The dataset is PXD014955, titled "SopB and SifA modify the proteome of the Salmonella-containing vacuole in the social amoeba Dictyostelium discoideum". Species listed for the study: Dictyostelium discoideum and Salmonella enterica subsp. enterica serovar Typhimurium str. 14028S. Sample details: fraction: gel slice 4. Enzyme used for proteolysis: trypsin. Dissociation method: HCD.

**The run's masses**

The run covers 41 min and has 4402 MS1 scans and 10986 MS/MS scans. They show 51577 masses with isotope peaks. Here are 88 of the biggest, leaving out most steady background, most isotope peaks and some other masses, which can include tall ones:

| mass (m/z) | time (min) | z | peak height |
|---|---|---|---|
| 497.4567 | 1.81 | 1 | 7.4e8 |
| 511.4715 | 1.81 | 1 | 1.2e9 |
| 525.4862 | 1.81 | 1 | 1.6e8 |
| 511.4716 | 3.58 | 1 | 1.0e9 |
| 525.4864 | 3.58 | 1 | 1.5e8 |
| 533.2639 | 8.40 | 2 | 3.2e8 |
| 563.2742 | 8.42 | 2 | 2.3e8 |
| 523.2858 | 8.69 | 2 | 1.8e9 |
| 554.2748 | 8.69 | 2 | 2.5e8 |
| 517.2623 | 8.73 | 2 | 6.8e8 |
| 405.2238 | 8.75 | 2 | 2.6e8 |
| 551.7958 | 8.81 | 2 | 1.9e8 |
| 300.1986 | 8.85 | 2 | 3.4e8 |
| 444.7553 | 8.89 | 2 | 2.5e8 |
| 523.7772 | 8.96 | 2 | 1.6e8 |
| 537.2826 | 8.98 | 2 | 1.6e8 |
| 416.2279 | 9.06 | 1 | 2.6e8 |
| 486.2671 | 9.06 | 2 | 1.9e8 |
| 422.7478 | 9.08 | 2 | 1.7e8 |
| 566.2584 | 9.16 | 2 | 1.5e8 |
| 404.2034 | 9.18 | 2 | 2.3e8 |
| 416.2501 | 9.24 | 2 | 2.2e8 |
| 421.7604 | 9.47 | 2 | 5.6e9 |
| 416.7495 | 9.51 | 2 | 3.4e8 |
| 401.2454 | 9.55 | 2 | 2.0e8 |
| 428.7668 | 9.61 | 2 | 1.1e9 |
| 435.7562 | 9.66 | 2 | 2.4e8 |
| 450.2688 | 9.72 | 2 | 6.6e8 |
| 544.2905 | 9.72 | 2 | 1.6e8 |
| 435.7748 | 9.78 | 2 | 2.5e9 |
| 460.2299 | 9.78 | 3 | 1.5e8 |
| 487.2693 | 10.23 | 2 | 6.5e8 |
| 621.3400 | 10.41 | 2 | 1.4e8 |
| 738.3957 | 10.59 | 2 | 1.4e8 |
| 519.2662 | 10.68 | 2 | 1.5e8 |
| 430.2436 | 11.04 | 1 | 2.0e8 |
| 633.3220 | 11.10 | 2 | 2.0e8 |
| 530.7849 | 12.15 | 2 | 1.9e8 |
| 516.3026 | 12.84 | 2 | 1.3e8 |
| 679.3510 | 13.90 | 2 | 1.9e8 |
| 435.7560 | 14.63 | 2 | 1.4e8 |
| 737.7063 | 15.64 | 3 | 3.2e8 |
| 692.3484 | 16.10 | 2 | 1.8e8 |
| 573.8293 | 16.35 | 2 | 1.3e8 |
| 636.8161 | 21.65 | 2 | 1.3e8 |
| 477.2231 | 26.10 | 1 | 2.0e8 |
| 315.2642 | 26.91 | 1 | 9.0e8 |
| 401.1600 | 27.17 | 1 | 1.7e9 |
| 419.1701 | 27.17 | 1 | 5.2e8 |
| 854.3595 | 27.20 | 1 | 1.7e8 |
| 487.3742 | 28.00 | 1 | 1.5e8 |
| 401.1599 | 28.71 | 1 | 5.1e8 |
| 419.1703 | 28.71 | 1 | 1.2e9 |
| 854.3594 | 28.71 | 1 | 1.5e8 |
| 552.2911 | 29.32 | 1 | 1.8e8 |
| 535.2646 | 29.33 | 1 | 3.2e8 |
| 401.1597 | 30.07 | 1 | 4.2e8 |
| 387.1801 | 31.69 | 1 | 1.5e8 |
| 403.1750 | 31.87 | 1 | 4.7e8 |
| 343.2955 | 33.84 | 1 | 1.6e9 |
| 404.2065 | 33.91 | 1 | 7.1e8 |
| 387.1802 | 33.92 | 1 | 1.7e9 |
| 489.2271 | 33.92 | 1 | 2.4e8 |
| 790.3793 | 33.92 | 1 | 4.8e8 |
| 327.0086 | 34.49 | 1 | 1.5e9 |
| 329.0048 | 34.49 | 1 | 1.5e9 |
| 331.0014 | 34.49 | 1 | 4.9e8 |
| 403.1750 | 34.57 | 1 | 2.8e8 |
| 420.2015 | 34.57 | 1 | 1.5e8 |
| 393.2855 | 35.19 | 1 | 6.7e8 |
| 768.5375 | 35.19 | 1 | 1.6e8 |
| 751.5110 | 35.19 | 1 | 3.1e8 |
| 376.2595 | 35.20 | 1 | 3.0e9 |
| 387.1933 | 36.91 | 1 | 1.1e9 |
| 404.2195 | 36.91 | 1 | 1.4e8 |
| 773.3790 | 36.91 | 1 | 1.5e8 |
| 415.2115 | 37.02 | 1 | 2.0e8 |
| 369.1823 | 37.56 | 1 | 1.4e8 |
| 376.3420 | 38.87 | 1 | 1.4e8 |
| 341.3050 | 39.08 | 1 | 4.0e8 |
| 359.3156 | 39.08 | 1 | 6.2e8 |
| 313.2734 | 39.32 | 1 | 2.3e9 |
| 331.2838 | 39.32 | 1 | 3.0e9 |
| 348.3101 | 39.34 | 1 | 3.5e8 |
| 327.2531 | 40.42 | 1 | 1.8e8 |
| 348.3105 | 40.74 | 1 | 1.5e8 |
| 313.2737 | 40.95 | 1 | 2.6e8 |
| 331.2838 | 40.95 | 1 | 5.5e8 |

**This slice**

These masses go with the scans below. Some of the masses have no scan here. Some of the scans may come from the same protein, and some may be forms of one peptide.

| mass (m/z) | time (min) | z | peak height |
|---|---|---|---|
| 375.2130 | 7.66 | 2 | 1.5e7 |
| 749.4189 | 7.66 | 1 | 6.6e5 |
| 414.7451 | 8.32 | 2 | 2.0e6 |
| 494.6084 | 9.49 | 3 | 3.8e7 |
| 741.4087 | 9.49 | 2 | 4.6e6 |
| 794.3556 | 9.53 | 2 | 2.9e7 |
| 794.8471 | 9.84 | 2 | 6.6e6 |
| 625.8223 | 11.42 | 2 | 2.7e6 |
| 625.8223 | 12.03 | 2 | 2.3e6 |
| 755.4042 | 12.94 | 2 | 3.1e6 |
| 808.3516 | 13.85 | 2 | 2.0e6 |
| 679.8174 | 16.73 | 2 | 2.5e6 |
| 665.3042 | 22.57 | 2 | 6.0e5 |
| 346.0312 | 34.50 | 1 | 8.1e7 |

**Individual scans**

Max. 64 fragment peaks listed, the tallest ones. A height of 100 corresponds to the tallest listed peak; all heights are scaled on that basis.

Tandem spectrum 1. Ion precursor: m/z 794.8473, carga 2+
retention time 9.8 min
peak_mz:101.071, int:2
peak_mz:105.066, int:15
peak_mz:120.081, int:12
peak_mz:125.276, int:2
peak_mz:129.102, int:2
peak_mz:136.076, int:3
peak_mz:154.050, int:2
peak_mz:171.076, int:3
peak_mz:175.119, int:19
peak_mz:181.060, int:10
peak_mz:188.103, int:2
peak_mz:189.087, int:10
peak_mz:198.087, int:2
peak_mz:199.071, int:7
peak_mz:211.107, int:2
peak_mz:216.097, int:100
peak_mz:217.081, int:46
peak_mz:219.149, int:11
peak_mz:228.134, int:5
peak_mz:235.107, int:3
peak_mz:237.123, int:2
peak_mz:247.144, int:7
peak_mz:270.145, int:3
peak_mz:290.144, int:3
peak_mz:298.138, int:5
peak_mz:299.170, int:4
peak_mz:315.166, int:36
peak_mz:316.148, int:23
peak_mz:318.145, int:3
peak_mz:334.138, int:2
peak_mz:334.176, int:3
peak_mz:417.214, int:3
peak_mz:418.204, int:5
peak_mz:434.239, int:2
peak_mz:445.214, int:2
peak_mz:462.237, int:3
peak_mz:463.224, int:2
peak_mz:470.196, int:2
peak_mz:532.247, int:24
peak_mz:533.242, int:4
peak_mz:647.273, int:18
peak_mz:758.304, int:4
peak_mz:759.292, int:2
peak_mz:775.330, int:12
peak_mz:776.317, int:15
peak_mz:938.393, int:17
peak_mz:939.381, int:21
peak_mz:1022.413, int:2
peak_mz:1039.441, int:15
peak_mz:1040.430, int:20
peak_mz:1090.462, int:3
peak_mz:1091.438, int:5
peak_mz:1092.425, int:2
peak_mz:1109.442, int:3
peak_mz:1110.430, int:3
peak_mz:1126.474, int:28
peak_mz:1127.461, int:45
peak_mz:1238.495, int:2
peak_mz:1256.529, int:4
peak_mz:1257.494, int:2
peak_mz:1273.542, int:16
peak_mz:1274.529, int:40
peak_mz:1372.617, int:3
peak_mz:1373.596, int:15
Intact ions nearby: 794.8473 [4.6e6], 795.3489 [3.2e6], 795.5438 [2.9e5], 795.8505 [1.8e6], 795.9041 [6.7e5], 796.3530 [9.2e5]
Candidate peptides:
- SQVFSTYQ[Deamidated]DNQDR (very high)
Identified fragments:
101.071 → immonium Q
120.081 → immonium F
136.076 → immonium Y
171.076 → int ST-H2O
175.119 → y1
188.103 → a2
189.087 → int ST
198.087 → b2-H2O
199.071 → b2-NH3
216.097 → b2
219.149 → int VF-CO
228.134 → int QV
235.107 → int FS
247.144 → int VF
290.144 → y2
298.138 → b3-NH3
315.166 → b3
334.176 → int VFS
418.204 → y3
434.239 → a4
462.237 → b4
470.196 → y7(2+)
532.247 → y4
647.273 → y5
758.304 → y6-H2O
759.292 → y6-NH3
776.317 → y6
939.381 → y7
1022.413 → y8-H2O
1039.441 → b9-H2O
1040.430 → y8
1109.442 → y9-H2O
1110.430 → y9-NH3
1127.461 → y9
1256.529 → y10-H2O
1257.494 → y10-NH3
1274.529 → y10
1373.596 → y11

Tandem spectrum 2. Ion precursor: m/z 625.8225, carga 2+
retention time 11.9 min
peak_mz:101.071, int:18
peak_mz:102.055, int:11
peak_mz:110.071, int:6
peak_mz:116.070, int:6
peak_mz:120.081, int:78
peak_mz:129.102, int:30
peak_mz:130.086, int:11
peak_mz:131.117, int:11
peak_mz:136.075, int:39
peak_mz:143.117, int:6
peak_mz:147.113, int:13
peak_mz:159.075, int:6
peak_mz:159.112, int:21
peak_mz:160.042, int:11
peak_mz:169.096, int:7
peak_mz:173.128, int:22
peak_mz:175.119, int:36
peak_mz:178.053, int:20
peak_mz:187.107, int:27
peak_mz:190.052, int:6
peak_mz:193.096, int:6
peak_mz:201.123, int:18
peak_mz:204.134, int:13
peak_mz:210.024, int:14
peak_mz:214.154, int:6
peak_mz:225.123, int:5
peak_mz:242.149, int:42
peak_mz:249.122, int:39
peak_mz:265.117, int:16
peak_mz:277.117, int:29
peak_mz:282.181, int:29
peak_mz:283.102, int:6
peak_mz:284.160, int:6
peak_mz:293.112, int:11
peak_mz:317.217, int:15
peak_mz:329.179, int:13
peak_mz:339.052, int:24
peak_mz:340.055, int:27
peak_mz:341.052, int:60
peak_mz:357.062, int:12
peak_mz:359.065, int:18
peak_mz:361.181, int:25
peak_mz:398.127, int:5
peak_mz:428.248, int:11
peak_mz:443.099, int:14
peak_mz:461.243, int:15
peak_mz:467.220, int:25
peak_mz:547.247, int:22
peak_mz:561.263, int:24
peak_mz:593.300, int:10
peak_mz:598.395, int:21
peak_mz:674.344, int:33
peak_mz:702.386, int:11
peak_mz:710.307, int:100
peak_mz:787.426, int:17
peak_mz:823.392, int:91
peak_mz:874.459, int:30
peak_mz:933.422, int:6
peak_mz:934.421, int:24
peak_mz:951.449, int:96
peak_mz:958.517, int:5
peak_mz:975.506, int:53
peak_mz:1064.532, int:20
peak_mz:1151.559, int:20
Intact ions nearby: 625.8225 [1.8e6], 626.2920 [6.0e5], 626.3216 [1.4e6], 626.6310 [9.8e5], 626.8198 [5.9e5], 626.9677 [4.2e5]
Candidate peptides:
- VSIQIYE[Carbamidomethyl]GER (moderate)
Identified fragments:
101.071 → immonium Q
102.055 → immonium E
136.075 → immonium Y
159.112 → a2
169.096 → b2-H2O
173.128 → int SI-CO
175.119 → y1
187.107 → b2
201.123 → int SI
214.154 → int IQ-CO
242.149 → int IQ
282.181 → b3-H2O
329.179 → int SIQ
361.181 → y3
428.248 → b4
467.220 → y7-H2O(2+)
547.247 → y4
710.307 → y5
823.392 → y6
934.421 → y7-NH3
951.449 → y7
1064.532 → y8
1151.559 → y9

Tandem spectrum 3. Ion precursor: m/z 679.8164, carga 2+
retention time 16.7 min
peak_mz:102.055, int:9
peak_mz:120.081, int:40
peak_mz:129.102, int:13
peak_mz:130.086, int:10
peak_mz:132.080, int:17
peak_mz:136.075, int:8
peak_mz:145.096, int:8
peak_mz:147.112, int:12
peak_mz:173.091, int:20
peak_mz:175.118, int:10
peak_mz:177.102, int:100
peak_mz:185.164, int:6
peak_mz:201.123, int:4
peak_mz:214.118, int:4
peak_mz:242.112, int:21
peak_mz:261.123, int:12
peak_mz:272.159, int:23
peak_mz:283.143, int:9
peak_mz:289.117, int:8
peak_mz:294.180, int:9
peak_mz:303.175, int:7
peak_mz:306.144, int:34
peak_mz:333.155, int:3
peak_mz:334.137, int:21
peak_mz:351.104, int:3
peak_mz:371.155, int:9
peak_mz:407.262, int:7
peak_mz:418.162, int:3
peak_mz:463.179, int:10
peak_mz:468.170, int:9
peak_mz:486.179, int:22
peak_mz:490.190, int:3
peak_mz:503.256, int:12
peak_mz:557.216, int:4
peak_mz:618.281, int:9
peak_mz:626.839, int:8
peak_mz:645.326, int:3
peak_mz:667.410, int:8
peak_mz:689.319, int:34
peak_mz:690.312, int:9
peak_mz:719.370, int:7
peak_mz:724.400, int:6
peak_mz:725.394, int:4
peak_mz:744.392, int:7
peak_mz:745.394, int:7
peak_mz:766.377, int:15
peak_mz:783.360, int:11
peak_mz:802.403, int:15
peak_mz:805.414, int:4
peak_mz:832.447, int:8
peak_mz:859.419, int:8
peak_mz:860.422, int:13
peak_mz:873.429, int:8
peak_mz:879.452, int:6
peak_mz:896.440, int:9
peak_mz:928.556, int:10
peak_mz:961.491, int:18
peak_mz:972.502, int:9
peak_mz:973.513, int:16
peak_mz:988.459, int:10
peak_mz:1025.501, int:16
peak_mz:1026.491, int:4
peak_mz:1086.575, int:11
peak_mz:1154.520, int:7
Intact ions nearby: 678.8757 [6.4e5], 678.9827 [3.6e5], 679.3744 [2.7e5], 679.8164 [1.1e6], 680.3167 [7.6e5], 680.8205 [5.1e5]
Candidate peptides:
- [Carbamidomethyl]-FEELNM[Oxidation]DLFK (moderate)
- FE[Carbamidomethyl]ELNM[Oxidation]DLFK (very low)
Identified fragments (first sequence):
102.055 → immonium E
120.081 → immonium F
129.102 → y1-H2O
130.086 → y1-NH3
147.112 → y1
177.102 → a1
294.180 → y2
306.144 → a2
334.137 → b2
407.262 → y3
463.179 → b3
490.190 → int LNM[Oxidation]D
690.312 → b5
719.370 → y6-CH4SO
783.360 → y6
832.447 → y7-CH4SO
896.440 → y7
961.491 → y8-CH4SO
1025.501 → y8
1154.520 → y9

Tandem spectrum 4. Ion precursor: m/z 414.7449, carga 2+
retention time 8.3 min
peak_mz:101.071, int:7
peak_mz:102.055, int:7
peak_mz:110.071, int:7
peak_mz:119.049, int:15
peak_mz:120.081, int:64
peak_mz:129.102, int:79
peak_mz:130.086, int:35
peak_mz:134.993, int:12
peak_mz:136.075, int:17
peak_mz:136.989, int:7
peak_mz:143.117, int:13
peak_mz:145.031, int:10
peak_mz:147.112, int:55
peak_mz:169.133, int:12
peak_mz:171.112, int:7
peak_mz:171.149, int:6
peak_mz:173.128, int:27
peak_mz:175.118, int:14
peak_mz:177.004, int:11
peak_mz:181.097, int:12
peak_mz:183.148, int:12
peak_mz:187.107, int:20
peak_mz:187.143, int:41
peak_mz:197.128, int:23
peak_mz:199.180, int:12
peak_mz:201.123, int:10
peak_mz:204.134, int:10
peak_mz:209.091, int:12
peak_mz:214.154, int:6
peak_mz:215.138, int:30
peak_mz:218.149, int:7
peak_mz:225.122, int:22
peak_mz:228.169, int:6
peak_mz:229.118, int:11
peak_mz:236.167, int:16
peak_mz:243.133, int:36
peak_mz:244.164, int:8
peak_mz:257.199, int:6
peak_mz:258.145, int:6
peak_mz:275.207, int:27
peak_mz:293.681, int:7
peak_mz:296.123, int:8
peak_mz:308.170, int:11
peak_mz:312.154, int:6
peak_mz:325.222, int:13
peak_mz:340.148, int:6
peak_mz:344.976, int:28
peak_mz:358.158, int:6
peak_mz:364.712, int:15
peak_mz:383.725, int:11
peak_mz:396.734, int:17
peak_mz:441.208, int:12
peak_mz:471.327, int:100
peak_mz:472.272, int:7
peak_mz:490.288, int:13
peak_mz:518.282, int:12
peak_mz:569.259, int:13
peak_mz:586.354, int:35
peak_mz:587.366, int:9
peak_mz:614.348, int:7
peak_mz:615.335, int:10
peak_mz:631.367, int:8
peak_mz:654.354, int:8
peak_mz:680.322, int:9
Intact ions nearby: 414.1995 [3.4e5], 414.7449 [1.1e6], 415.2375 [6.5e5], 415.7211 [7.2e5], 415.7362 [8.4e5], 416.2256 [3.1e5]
Candidate peptides:
- [Formyl]-TLDPVKK (moderate)
- T[Formyl]LDPVKK (very low)
Identified fragments (first sequence):
102.055 → a1
129.102 → y1-H2O
130.086 → y1-NH3
147.112 → y1
215.138 → a2
225.122 → b2-H2O
236.167 → y4(2+)
243.133 → b2
257.199 → y2-H2O
275.207 → y2
293.681 → y5(2+)
312.154 → int DPV
325.222 → int PVK
340.148 → b3-H2O
358.158 → b3
471.327 → y4
586.354 → y5

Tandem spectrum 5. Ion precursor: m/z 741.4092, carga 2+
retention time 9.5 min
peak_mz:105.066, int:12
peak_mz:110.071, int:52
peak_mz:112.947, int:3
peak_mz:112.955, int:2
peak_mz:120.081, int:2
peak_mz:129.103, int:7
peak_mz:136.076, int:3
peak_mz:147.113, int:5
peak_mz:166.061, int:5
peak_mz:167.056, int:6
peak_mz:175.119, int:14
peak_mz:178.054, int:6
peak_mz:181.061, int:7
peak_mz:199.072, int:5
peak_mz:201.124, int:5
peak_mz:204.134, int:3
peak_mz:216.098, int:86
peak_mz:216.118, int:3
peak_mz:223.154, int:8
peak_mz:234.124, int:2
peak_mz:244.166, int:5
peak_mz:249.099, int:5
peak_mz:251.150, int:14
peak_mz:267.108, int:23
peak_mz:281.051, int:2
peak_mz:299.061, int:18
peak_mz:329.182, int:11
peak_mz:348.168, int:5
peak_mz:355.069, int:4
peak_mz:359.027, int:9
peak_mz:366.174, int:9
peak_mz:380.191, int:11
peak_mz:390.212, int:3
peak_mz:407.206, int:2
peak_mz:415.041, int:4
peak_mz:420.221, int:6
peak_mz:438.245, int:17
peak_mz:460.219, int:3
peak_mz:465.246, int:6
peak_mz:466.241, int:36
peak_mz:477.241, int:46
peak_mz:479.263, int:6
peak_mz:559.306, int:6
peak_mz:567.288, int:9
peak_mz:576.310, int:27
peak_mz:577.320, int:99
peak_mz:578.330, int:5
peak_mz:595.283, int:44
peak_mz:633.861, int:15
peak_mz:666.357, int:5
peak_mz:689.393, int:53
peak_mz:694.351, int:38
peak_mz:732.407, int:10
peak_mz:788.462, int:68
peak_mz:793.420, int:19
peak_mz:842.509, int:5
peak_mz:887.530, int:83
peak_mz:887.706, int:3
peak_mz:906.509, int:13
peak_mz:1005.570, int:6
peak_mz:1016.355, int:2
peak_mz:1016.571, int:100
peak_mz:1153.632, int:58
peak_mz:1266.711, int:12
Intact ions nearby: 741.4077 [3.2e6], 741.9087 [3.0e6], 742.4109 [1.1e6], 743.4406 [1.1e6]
Candidate peptides:
- SQIHEVVLVGGSTR (very high)
Identified fragments:
110.071 → immonium H
175.119 → y1
199.072 → b2-NH3
216.098 → b2
223.154 → int IH-CO
249.099 → int HE-H2O
251.150 → int IH
267.108 → int HE
329.182 → b3
348.168 → int HEV-H2O
366.174 → int HEV
380.191 → int IHE
420.221 → y4
438.245 → a4
460.219 → y5-NH3
465.246 → int HEVV
466.241 → b4
477.241 → y5
479.263 → int IHEV
567.288 → a5
576.310 → y6
577.320 → y11(2+)
595.283 → b5
633.861 → y12(2+)
666.357 → a6
689.393 → y7
694.351 → b6
732.407 → prec-H2O(2+)
788.462 → y8
793.420 → b7
887.530 → y9
906.509 → b8
1005.570 → b9
1016.571 → y10
1153.632 → y11
1266.711 → y12

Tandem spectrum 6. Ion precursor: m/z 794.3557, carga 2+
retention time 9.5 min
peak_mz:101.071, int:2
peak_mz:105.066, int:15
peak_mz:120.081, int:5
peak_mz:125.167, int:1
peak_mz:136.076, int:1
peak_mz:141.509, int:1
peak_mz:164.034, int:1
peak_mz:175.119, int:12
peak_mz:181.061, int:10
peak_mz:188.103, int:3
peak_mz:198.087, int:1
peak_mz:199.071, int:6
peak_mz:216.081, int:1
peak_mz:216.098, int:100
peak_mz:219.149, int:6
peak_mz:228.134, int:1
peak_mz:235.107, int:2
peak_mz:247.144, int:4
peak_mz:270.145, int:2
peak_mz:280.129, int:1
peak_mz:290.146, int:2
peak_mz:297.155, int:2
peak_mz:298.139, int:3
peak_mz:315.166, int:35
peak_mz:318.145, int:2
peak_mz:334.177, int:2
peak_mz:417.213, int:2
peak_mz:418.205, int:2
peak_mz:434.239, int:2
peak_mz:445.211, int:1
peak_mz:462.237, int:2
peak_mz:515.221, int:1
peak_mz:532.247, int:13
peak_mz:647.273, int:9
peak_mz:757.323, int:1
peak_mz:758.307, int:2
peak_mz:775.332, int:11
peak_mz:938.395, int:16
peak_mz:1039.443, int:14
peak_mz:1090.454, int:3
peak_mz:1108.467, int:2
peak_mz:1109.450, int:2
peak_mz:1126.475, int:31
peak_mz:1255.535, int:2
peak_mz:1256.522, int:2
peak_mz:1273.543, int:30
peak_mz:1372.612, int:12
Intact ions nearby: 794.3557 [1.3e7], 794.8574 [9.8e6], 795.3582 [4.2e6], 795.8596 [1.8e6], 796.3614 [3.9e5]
Compared with scan 1, this peptide measures about 0.98 Da lighter. Recurring here: that scan's b2, b3, b4, y1, y2, y3, y4 and y5. Moved by the same mass: scan 1's y6 to 775.332, y7 to 938.395, y8 to 1039.443, y9 to 1126.475, y10 to 1273.543.
Candidate peptides:
- SQVFSTYQDNQDR (very high)
Identified fragments:
101.071 → immonium Q
120.081 → immonium F
136.076 → immonium Y
175.119 → y1
188.103 → a2
198.087 → b2-H2O
199.071 → b2-NH3
216.098 → b2
219.149 → int VF-CO
228.134 → int QV
235.107 → int FS
247.144 → int VF
290.146 → y2
297.155 → b3-H2O
298.139 → b3-NH3
315.166 → b3
334.177 → int VFS
418.205 → y3
434.239 → a4
445.211 → b4-NH3
462.237 → b4
515.221 → y4-NH3
532.247 → y4
647.273 → y5
757.323 → y6-H2O
758.307 → y6-NH3
775.332 → y6
938.395 → y7
1039.443 → y8
1108.467 → y9-H2O
1109.450 → y9-NH3
1126.475 → y9
1255.535 → y10-H2O
1256.522 → y10-NH3
1273.543 → y10
1372.612 → y11

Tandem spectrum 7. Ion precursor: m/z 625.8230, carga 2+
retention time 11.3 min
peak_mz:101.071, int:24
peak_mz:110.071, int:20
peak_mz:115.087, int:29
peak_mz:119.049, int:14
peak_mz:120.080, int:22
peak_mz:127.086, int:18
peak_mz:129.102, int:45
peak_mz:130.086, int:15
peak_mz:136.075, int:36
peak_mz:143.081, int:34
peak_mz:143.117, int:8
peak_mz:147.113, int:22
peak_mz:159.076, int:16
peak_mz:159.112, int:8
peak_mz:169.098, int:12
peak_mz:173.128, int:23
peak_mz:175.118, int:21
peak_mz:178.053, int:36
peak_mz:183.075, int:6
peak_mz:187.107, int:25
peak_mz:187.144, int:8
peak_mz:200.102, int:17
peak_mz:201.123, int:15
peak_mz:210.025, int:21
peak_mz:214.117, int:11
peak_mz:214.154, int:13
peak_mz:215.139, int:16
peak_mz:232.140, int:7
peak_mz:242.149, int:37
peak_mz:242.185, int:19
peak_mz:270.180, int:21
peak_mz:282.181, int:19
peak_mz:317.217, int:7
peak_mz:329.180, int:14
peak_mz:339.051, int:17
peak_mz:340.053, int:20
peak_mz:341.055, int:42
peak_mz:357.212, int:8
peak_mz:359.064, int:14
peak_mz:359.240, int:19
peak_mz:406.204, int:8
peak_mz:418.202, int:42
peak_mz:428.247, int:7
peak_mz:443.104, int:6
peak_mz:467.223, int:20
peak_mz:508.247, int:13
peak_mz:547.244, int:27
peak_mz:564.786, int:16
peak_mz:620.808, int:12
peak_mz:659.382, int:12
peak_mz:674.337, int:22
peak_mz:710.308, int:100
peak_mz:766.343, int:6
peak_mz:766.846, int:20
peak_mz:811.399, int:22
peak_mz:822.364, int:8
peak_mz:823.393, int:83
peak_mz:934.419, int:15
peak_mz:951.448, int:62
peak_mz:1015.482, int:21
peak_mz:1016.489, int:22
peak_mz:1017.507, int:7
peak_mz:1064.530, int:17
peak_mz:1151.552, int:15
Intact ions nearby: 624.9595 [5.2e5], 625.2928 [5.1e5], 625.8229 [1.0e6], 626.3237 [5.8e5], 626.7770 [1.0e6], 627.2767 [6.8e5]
Candidate peptides:
- VSIQIYEGE[Carbamidomethyl]R (moderate)
Identified fragments:
101.071 → immonium Q
136.075 → immonium Y
159.112 → a2
169.098 → b2-H2O
175.118 → y1
187.107 → b2
282.181 → b3-H2O
329.180 → int SIQ
418.202 → y3
428.247 → b4
467.223 → y7-H2O(2+)
547.244 → y4
710.308 → y5
823.393 → y6
934.419 → y7-NH3
951.448 → y7
1064.530 → y8
1151.552 → y9

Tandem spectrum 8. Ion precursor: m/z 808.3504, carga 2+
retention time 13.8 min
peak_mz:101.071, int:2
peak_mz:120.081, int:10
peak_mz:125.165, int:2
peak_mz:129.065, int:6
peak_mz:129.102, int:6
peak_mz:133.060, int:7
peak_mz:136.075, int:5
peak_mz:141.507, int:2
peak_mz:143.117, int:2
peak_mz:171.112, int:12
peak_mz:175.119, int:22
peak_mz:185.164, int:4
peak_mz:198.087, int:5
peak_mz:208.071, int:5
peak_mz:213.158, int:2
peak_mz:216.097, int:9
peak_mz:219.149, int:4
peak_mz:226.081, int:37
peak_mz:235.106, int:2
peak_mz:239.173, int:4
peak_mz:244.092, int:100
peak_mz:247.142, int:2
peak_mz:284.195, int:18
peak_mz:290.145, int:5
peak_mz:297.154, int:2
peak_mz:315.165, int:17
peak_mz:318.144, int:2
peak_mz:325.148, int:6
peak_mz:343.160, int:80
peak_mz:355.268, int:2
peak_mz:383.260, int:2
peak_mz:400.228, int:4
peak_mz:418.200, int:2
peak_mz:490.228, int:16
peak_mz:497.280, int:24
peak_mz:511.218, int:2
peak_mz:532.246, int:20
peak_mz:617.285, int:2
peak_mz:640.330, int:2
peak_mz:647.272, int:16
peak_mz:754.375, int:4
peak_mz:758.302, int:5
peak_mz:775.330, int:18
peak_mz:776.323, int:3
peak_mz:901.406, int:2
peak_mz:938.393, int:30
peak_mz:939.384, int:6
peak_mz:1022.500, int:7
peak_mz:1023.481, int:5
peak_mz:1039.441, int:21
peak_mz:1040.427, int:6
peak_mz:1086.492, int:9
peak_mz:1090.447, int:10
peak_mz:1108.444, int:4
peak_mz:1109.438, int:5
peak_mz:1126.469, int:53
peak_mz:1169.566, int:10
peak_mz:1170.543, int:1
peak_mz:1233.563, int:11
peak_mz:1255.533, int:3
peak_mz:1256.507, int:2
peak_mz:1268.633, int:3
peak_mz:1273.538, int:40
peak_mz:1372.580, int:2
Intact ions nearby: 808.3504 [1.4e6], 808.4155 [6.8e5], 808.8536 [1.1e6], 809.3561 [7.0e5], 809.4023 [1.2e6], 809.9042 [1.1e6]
Relative to scan 6, the neutral mass is about 27.99 Da heavier. Recurring here: scan 6's y3, y4, y5, y6, y7, y8, y9 and y10. Shifted by that mass: that scan's b2 to 244.092, b3 to 343.160, b4 to 490.228.
Candidate peptides:
- [Formyl]-SQVFSTYQDNQDR (high)
Identified fragments:
101.071 → immonium Q
120.081 → immonium F
136.075 → immonium Y
175.119 → y1
216.097 → a2
219.149 → int VF-CO
226.081 → b2-H2O
235.106 → int FS
244.092 → b2
247.142 → int VF
290.145 → y2
315.165 → a3
325.148 → b3-H2O
343.160 → b3
418.200 → y3
490.228 → b4
511.218 → y8-H2O(2+)
532.246 → y4
647.272 → y5
758.302 → y6-NH3
775.330 → y6
938.393 → y7
1039.441 → y8
1109.438 → y9-NH3
1126.469 → y9
1255.533 → y10-H2O
1256.507 → y10-NH3
1273.538 → y10

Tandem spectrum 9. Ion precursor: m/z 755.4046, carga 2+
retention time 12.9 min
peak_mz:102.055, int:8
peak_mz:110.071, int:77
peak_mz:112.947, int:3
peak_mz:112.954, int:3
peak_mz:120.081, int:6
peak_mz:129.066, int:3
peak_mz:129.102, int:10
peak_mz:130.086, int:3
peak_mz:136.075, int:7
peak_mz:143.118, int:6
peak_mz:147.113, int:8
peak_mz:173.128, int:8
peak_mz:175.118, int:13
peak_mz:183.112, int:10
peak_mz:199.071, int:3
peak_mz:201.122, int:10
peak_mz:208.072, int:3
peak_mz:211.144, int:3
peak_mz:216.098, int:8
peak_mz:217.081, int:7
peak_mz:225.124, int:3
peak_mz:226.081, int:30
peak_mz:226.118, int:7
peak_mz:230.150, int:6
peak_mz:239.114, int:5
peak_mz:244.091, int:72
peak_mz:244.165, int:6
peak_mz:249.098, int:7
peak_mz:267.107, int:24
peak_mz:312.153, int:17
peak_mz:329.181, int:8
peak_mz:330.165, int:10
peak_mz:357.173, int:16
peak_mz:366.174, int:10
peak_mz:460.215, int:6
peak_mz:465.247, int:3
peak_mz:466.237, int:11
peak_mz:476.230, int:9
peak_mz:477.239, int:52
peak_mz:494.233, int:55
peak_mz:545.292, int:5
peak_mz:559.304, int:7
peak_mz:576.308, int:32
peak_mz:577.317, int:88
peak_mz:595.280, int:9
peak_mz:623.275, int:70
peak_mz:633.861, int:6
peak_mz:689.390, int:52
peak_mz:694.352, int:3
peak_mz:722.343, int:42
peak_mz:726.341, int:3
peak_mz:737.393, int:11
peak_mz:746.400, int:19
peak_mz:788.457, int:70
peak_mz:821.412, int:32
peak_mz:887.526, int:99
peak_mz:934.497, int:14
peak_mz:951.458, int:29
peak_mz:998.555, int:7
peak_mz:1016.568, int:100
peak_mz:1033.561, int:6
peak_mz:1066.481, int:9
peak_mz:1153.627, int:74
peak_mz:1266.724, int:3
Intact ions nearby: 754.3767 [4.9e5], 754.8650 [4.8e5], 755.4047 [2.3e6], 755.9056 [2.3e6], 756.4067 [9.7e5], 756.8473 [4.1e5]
Relative to scan 5, this peptide measures about 27.99 Da heavier. Shared peaks include that scan's y6, y7, y8, y9, y10, y11, y11(2+) and y12(2+). Moved by the same mass: scan 5's b2 to 244.091, b3 to 357.173, b4 to 494.233, b5 to 623.275, b6 to 722.343.
Candidate peptides:
- [Formyl]-SQIHEVVLVGGSTR (low)
- S[Formyl]QIHEVVLVGGSTR (very low)
Identified fragments (first sequence):
102.055 → immonium E
110.071 → immonium H
175.118 → y1
216.098 → a2
226.081 → b2-H2O
239.114 → int HE-CO
244.091 → b2
249.098 → int HE-H2O
267.107 → int HE
329.181 → a3
357.173 → b3
366.174 → int HEV
460.215 → y5-NH3
465.247 → int HEVV
466.237 → a4
477.239 → y5
494.233 → b4
576.308 → y6
577.317 → y11(2+)
595.280 → a5
623.275 → b5
633.861 → y12(2+)
689.390 → y7
694.352 → a6
722.343 → b6
746.400 → prec-H2O(2+)
788.457 → y8
821.412 → b7
887.526 → y9
934.497 → b8
998.555 → y10-H2O
1016.568 → y10
1033.561 → b9
1153.627 → y11

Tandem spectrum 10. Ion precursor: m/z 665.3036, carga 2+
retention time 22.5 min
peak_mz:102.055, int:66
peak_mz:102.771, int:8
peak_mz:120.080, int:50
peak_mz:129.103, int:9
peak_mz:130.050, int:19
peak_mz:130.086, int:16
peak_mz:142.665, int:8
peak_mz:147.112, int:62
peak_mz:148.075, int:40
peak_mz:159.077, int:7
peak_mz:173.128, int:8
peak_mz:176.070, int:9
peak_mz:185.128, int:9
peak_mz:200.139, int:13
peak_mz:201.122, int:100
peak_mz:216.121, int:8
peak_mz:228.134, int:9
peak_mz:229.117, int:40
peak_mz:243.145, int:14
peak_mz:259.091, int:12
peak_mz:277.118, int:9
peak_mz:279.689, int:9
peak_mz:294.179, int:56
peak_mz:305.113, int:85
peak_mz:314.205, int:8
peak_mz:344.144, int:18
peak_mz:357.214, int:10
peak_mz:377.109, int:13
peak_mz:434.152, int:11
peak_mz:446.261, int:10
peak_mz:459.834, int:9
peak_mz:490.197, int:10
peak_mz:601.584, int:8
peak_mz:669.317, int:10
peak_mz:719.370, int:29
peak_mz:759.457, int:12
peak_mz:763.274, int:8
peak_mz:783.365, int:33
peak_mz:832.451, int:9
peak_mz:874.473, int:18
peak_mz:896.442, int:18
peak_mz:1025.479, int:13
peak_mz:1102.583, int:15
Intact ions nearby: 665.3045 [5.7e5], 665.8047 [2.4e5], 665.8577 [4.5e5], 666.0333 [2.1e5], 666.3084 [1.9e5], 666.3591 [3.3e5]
Candidate peptides:
- [Formyl]-FEELNM[Oxidation]DLFK (high)
Identified fragments:
102.055 → immonium E
120.080 → immonium F
129.103 → y1-H2O
130.086 → y1-NH3
147.112 → y1
148.075 → a1
176.070 → b1
200.139 → int LN-CO
201.122 → int DL-CO
228.134 → int LN
229.117 → int DL
259.091 → int EE
277.118 → a2
294.179 → y2
305.113 → b2
377.109 → int NM[Oxidation]D
434.152 → b3
490.197 → int LNM[Oxidation]D
669.317 → y5
719.370 → y6-CH4SO
783.365 → y6
832.451 → y7-CH4SO
896.442 → y7
1025.479 → y8

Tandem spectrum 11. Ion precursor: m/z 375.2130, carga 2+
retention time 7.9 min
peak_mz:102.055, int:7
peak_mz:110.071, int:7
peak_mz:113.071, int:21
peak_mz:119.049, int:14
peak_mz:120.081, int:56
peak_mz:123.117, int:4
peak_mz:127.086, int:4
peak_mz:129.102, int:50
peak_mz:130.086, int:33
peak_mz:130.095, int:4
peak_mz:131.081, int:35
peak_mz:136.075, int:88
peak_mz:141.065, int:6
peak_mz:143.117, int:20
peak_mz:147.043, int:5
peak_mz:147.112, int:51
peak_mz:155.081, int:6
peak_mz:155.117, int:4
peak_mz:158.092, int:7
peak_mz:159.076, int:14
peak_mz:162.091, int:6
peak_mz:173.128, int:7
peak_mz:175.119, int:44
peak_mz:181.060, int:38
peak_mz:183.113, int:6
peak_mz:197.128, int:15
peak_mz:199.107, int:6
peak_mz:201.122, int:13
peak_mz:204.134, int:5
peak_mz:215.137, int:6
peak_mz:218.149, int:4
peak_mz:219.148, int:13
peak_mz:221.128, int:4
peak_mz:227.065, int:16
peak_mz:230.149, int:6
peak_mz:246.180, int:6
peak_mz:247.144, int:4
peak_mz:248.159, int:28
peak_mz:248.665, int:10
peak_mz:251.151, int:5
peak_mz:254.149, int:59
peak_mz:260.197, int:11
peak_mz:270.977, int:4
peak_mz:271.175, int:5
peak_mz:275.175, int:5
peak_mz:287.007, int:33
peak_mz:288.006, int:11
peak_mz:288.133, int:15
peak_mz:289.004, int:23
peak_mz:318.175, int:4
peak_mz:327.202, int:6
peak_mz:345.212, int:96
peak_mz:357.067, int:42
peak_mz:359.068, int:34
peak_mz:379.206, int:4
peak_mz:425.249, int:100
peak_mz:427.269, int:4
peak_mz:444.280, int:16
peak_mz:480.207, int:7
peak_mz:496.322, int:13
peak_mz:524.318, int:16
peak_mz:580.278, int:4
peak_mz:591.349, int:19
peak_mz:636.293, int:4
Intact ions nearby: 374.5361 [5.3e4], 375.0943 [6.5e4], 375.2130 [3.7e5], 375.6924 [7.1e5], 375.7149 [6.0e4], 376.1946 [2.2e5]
Candidate peptides:
- GTFVPTK (high)
Identified fragments:
120.081 → immonium F
129.102 → y1-H2O
130.086 → y1-NH3
131.081 → a2
141.065 → b2-H2O
147.112 → y1
159.076 → b2
230.149 → y2-H2O
248.159 → y2
288.133 → b3-H2O
327.202 → y3-H2O
345.212 → y3
444.280 → y4
591.349 → y5

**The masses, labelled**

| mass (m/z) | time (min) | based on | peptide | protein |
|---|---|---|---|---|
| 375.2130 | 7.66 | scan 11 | GTFVPTK | bip2 |
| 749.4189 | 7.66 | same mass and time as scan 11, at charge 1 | GTFVPTK | bip2 |
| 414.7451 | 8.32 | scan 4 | [Formyl]-TLDPVKK (site uncertain) | bip2 |
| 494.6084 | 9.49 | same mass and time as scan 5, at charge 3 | SQIHEVVLVGGSTR | bip2 |
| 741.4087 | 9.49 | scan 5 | SQIHEVVLVGGSTR | bip2 |
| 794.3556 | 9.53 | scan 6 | SQVFSTYQDNQDR | bip2 |
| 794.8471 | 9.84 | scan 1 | SQVFSTYQ[Deamidated]DNQDR | bip2 |
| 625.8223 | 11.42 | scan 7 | VSIQIYEGE[Carbamidomethyl]R (uncertain) | bip2, if the peptide is right |
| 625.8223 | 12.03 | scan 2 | VSIQIYE[Carbamidomethyl]GER (uncertain) | bip2, if the peptide is right |
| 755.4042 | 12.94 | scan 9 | [Formyl]-SQIHEVVLVGGSTR (site uncertain) | bip2 |
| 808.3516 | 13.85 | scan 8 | [Formyl]-SQVFSTYQDNQDR | bip2 |
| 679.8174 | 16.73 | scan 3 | [Carbamidomethyl]-FEELNM[Oxidation]DLFK (site uncertain) | bip2 |
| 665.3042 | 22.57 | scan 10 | [Formyl]-FEELNM[Oxidation]DLFK | bip2 |
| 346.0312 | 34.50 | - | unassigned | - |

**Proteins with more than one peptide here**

- Scans 1, 3, 4, 5, 6, 8, 9, 10 and 11: 5 peptides of Luminal-binding protein 2 (bip2, Q8T869). These scans cover residues 330-339, 341-347, 357-370, 443-449 and 451-463 of its 658 residues. Scans 2 and 7 may belong here too.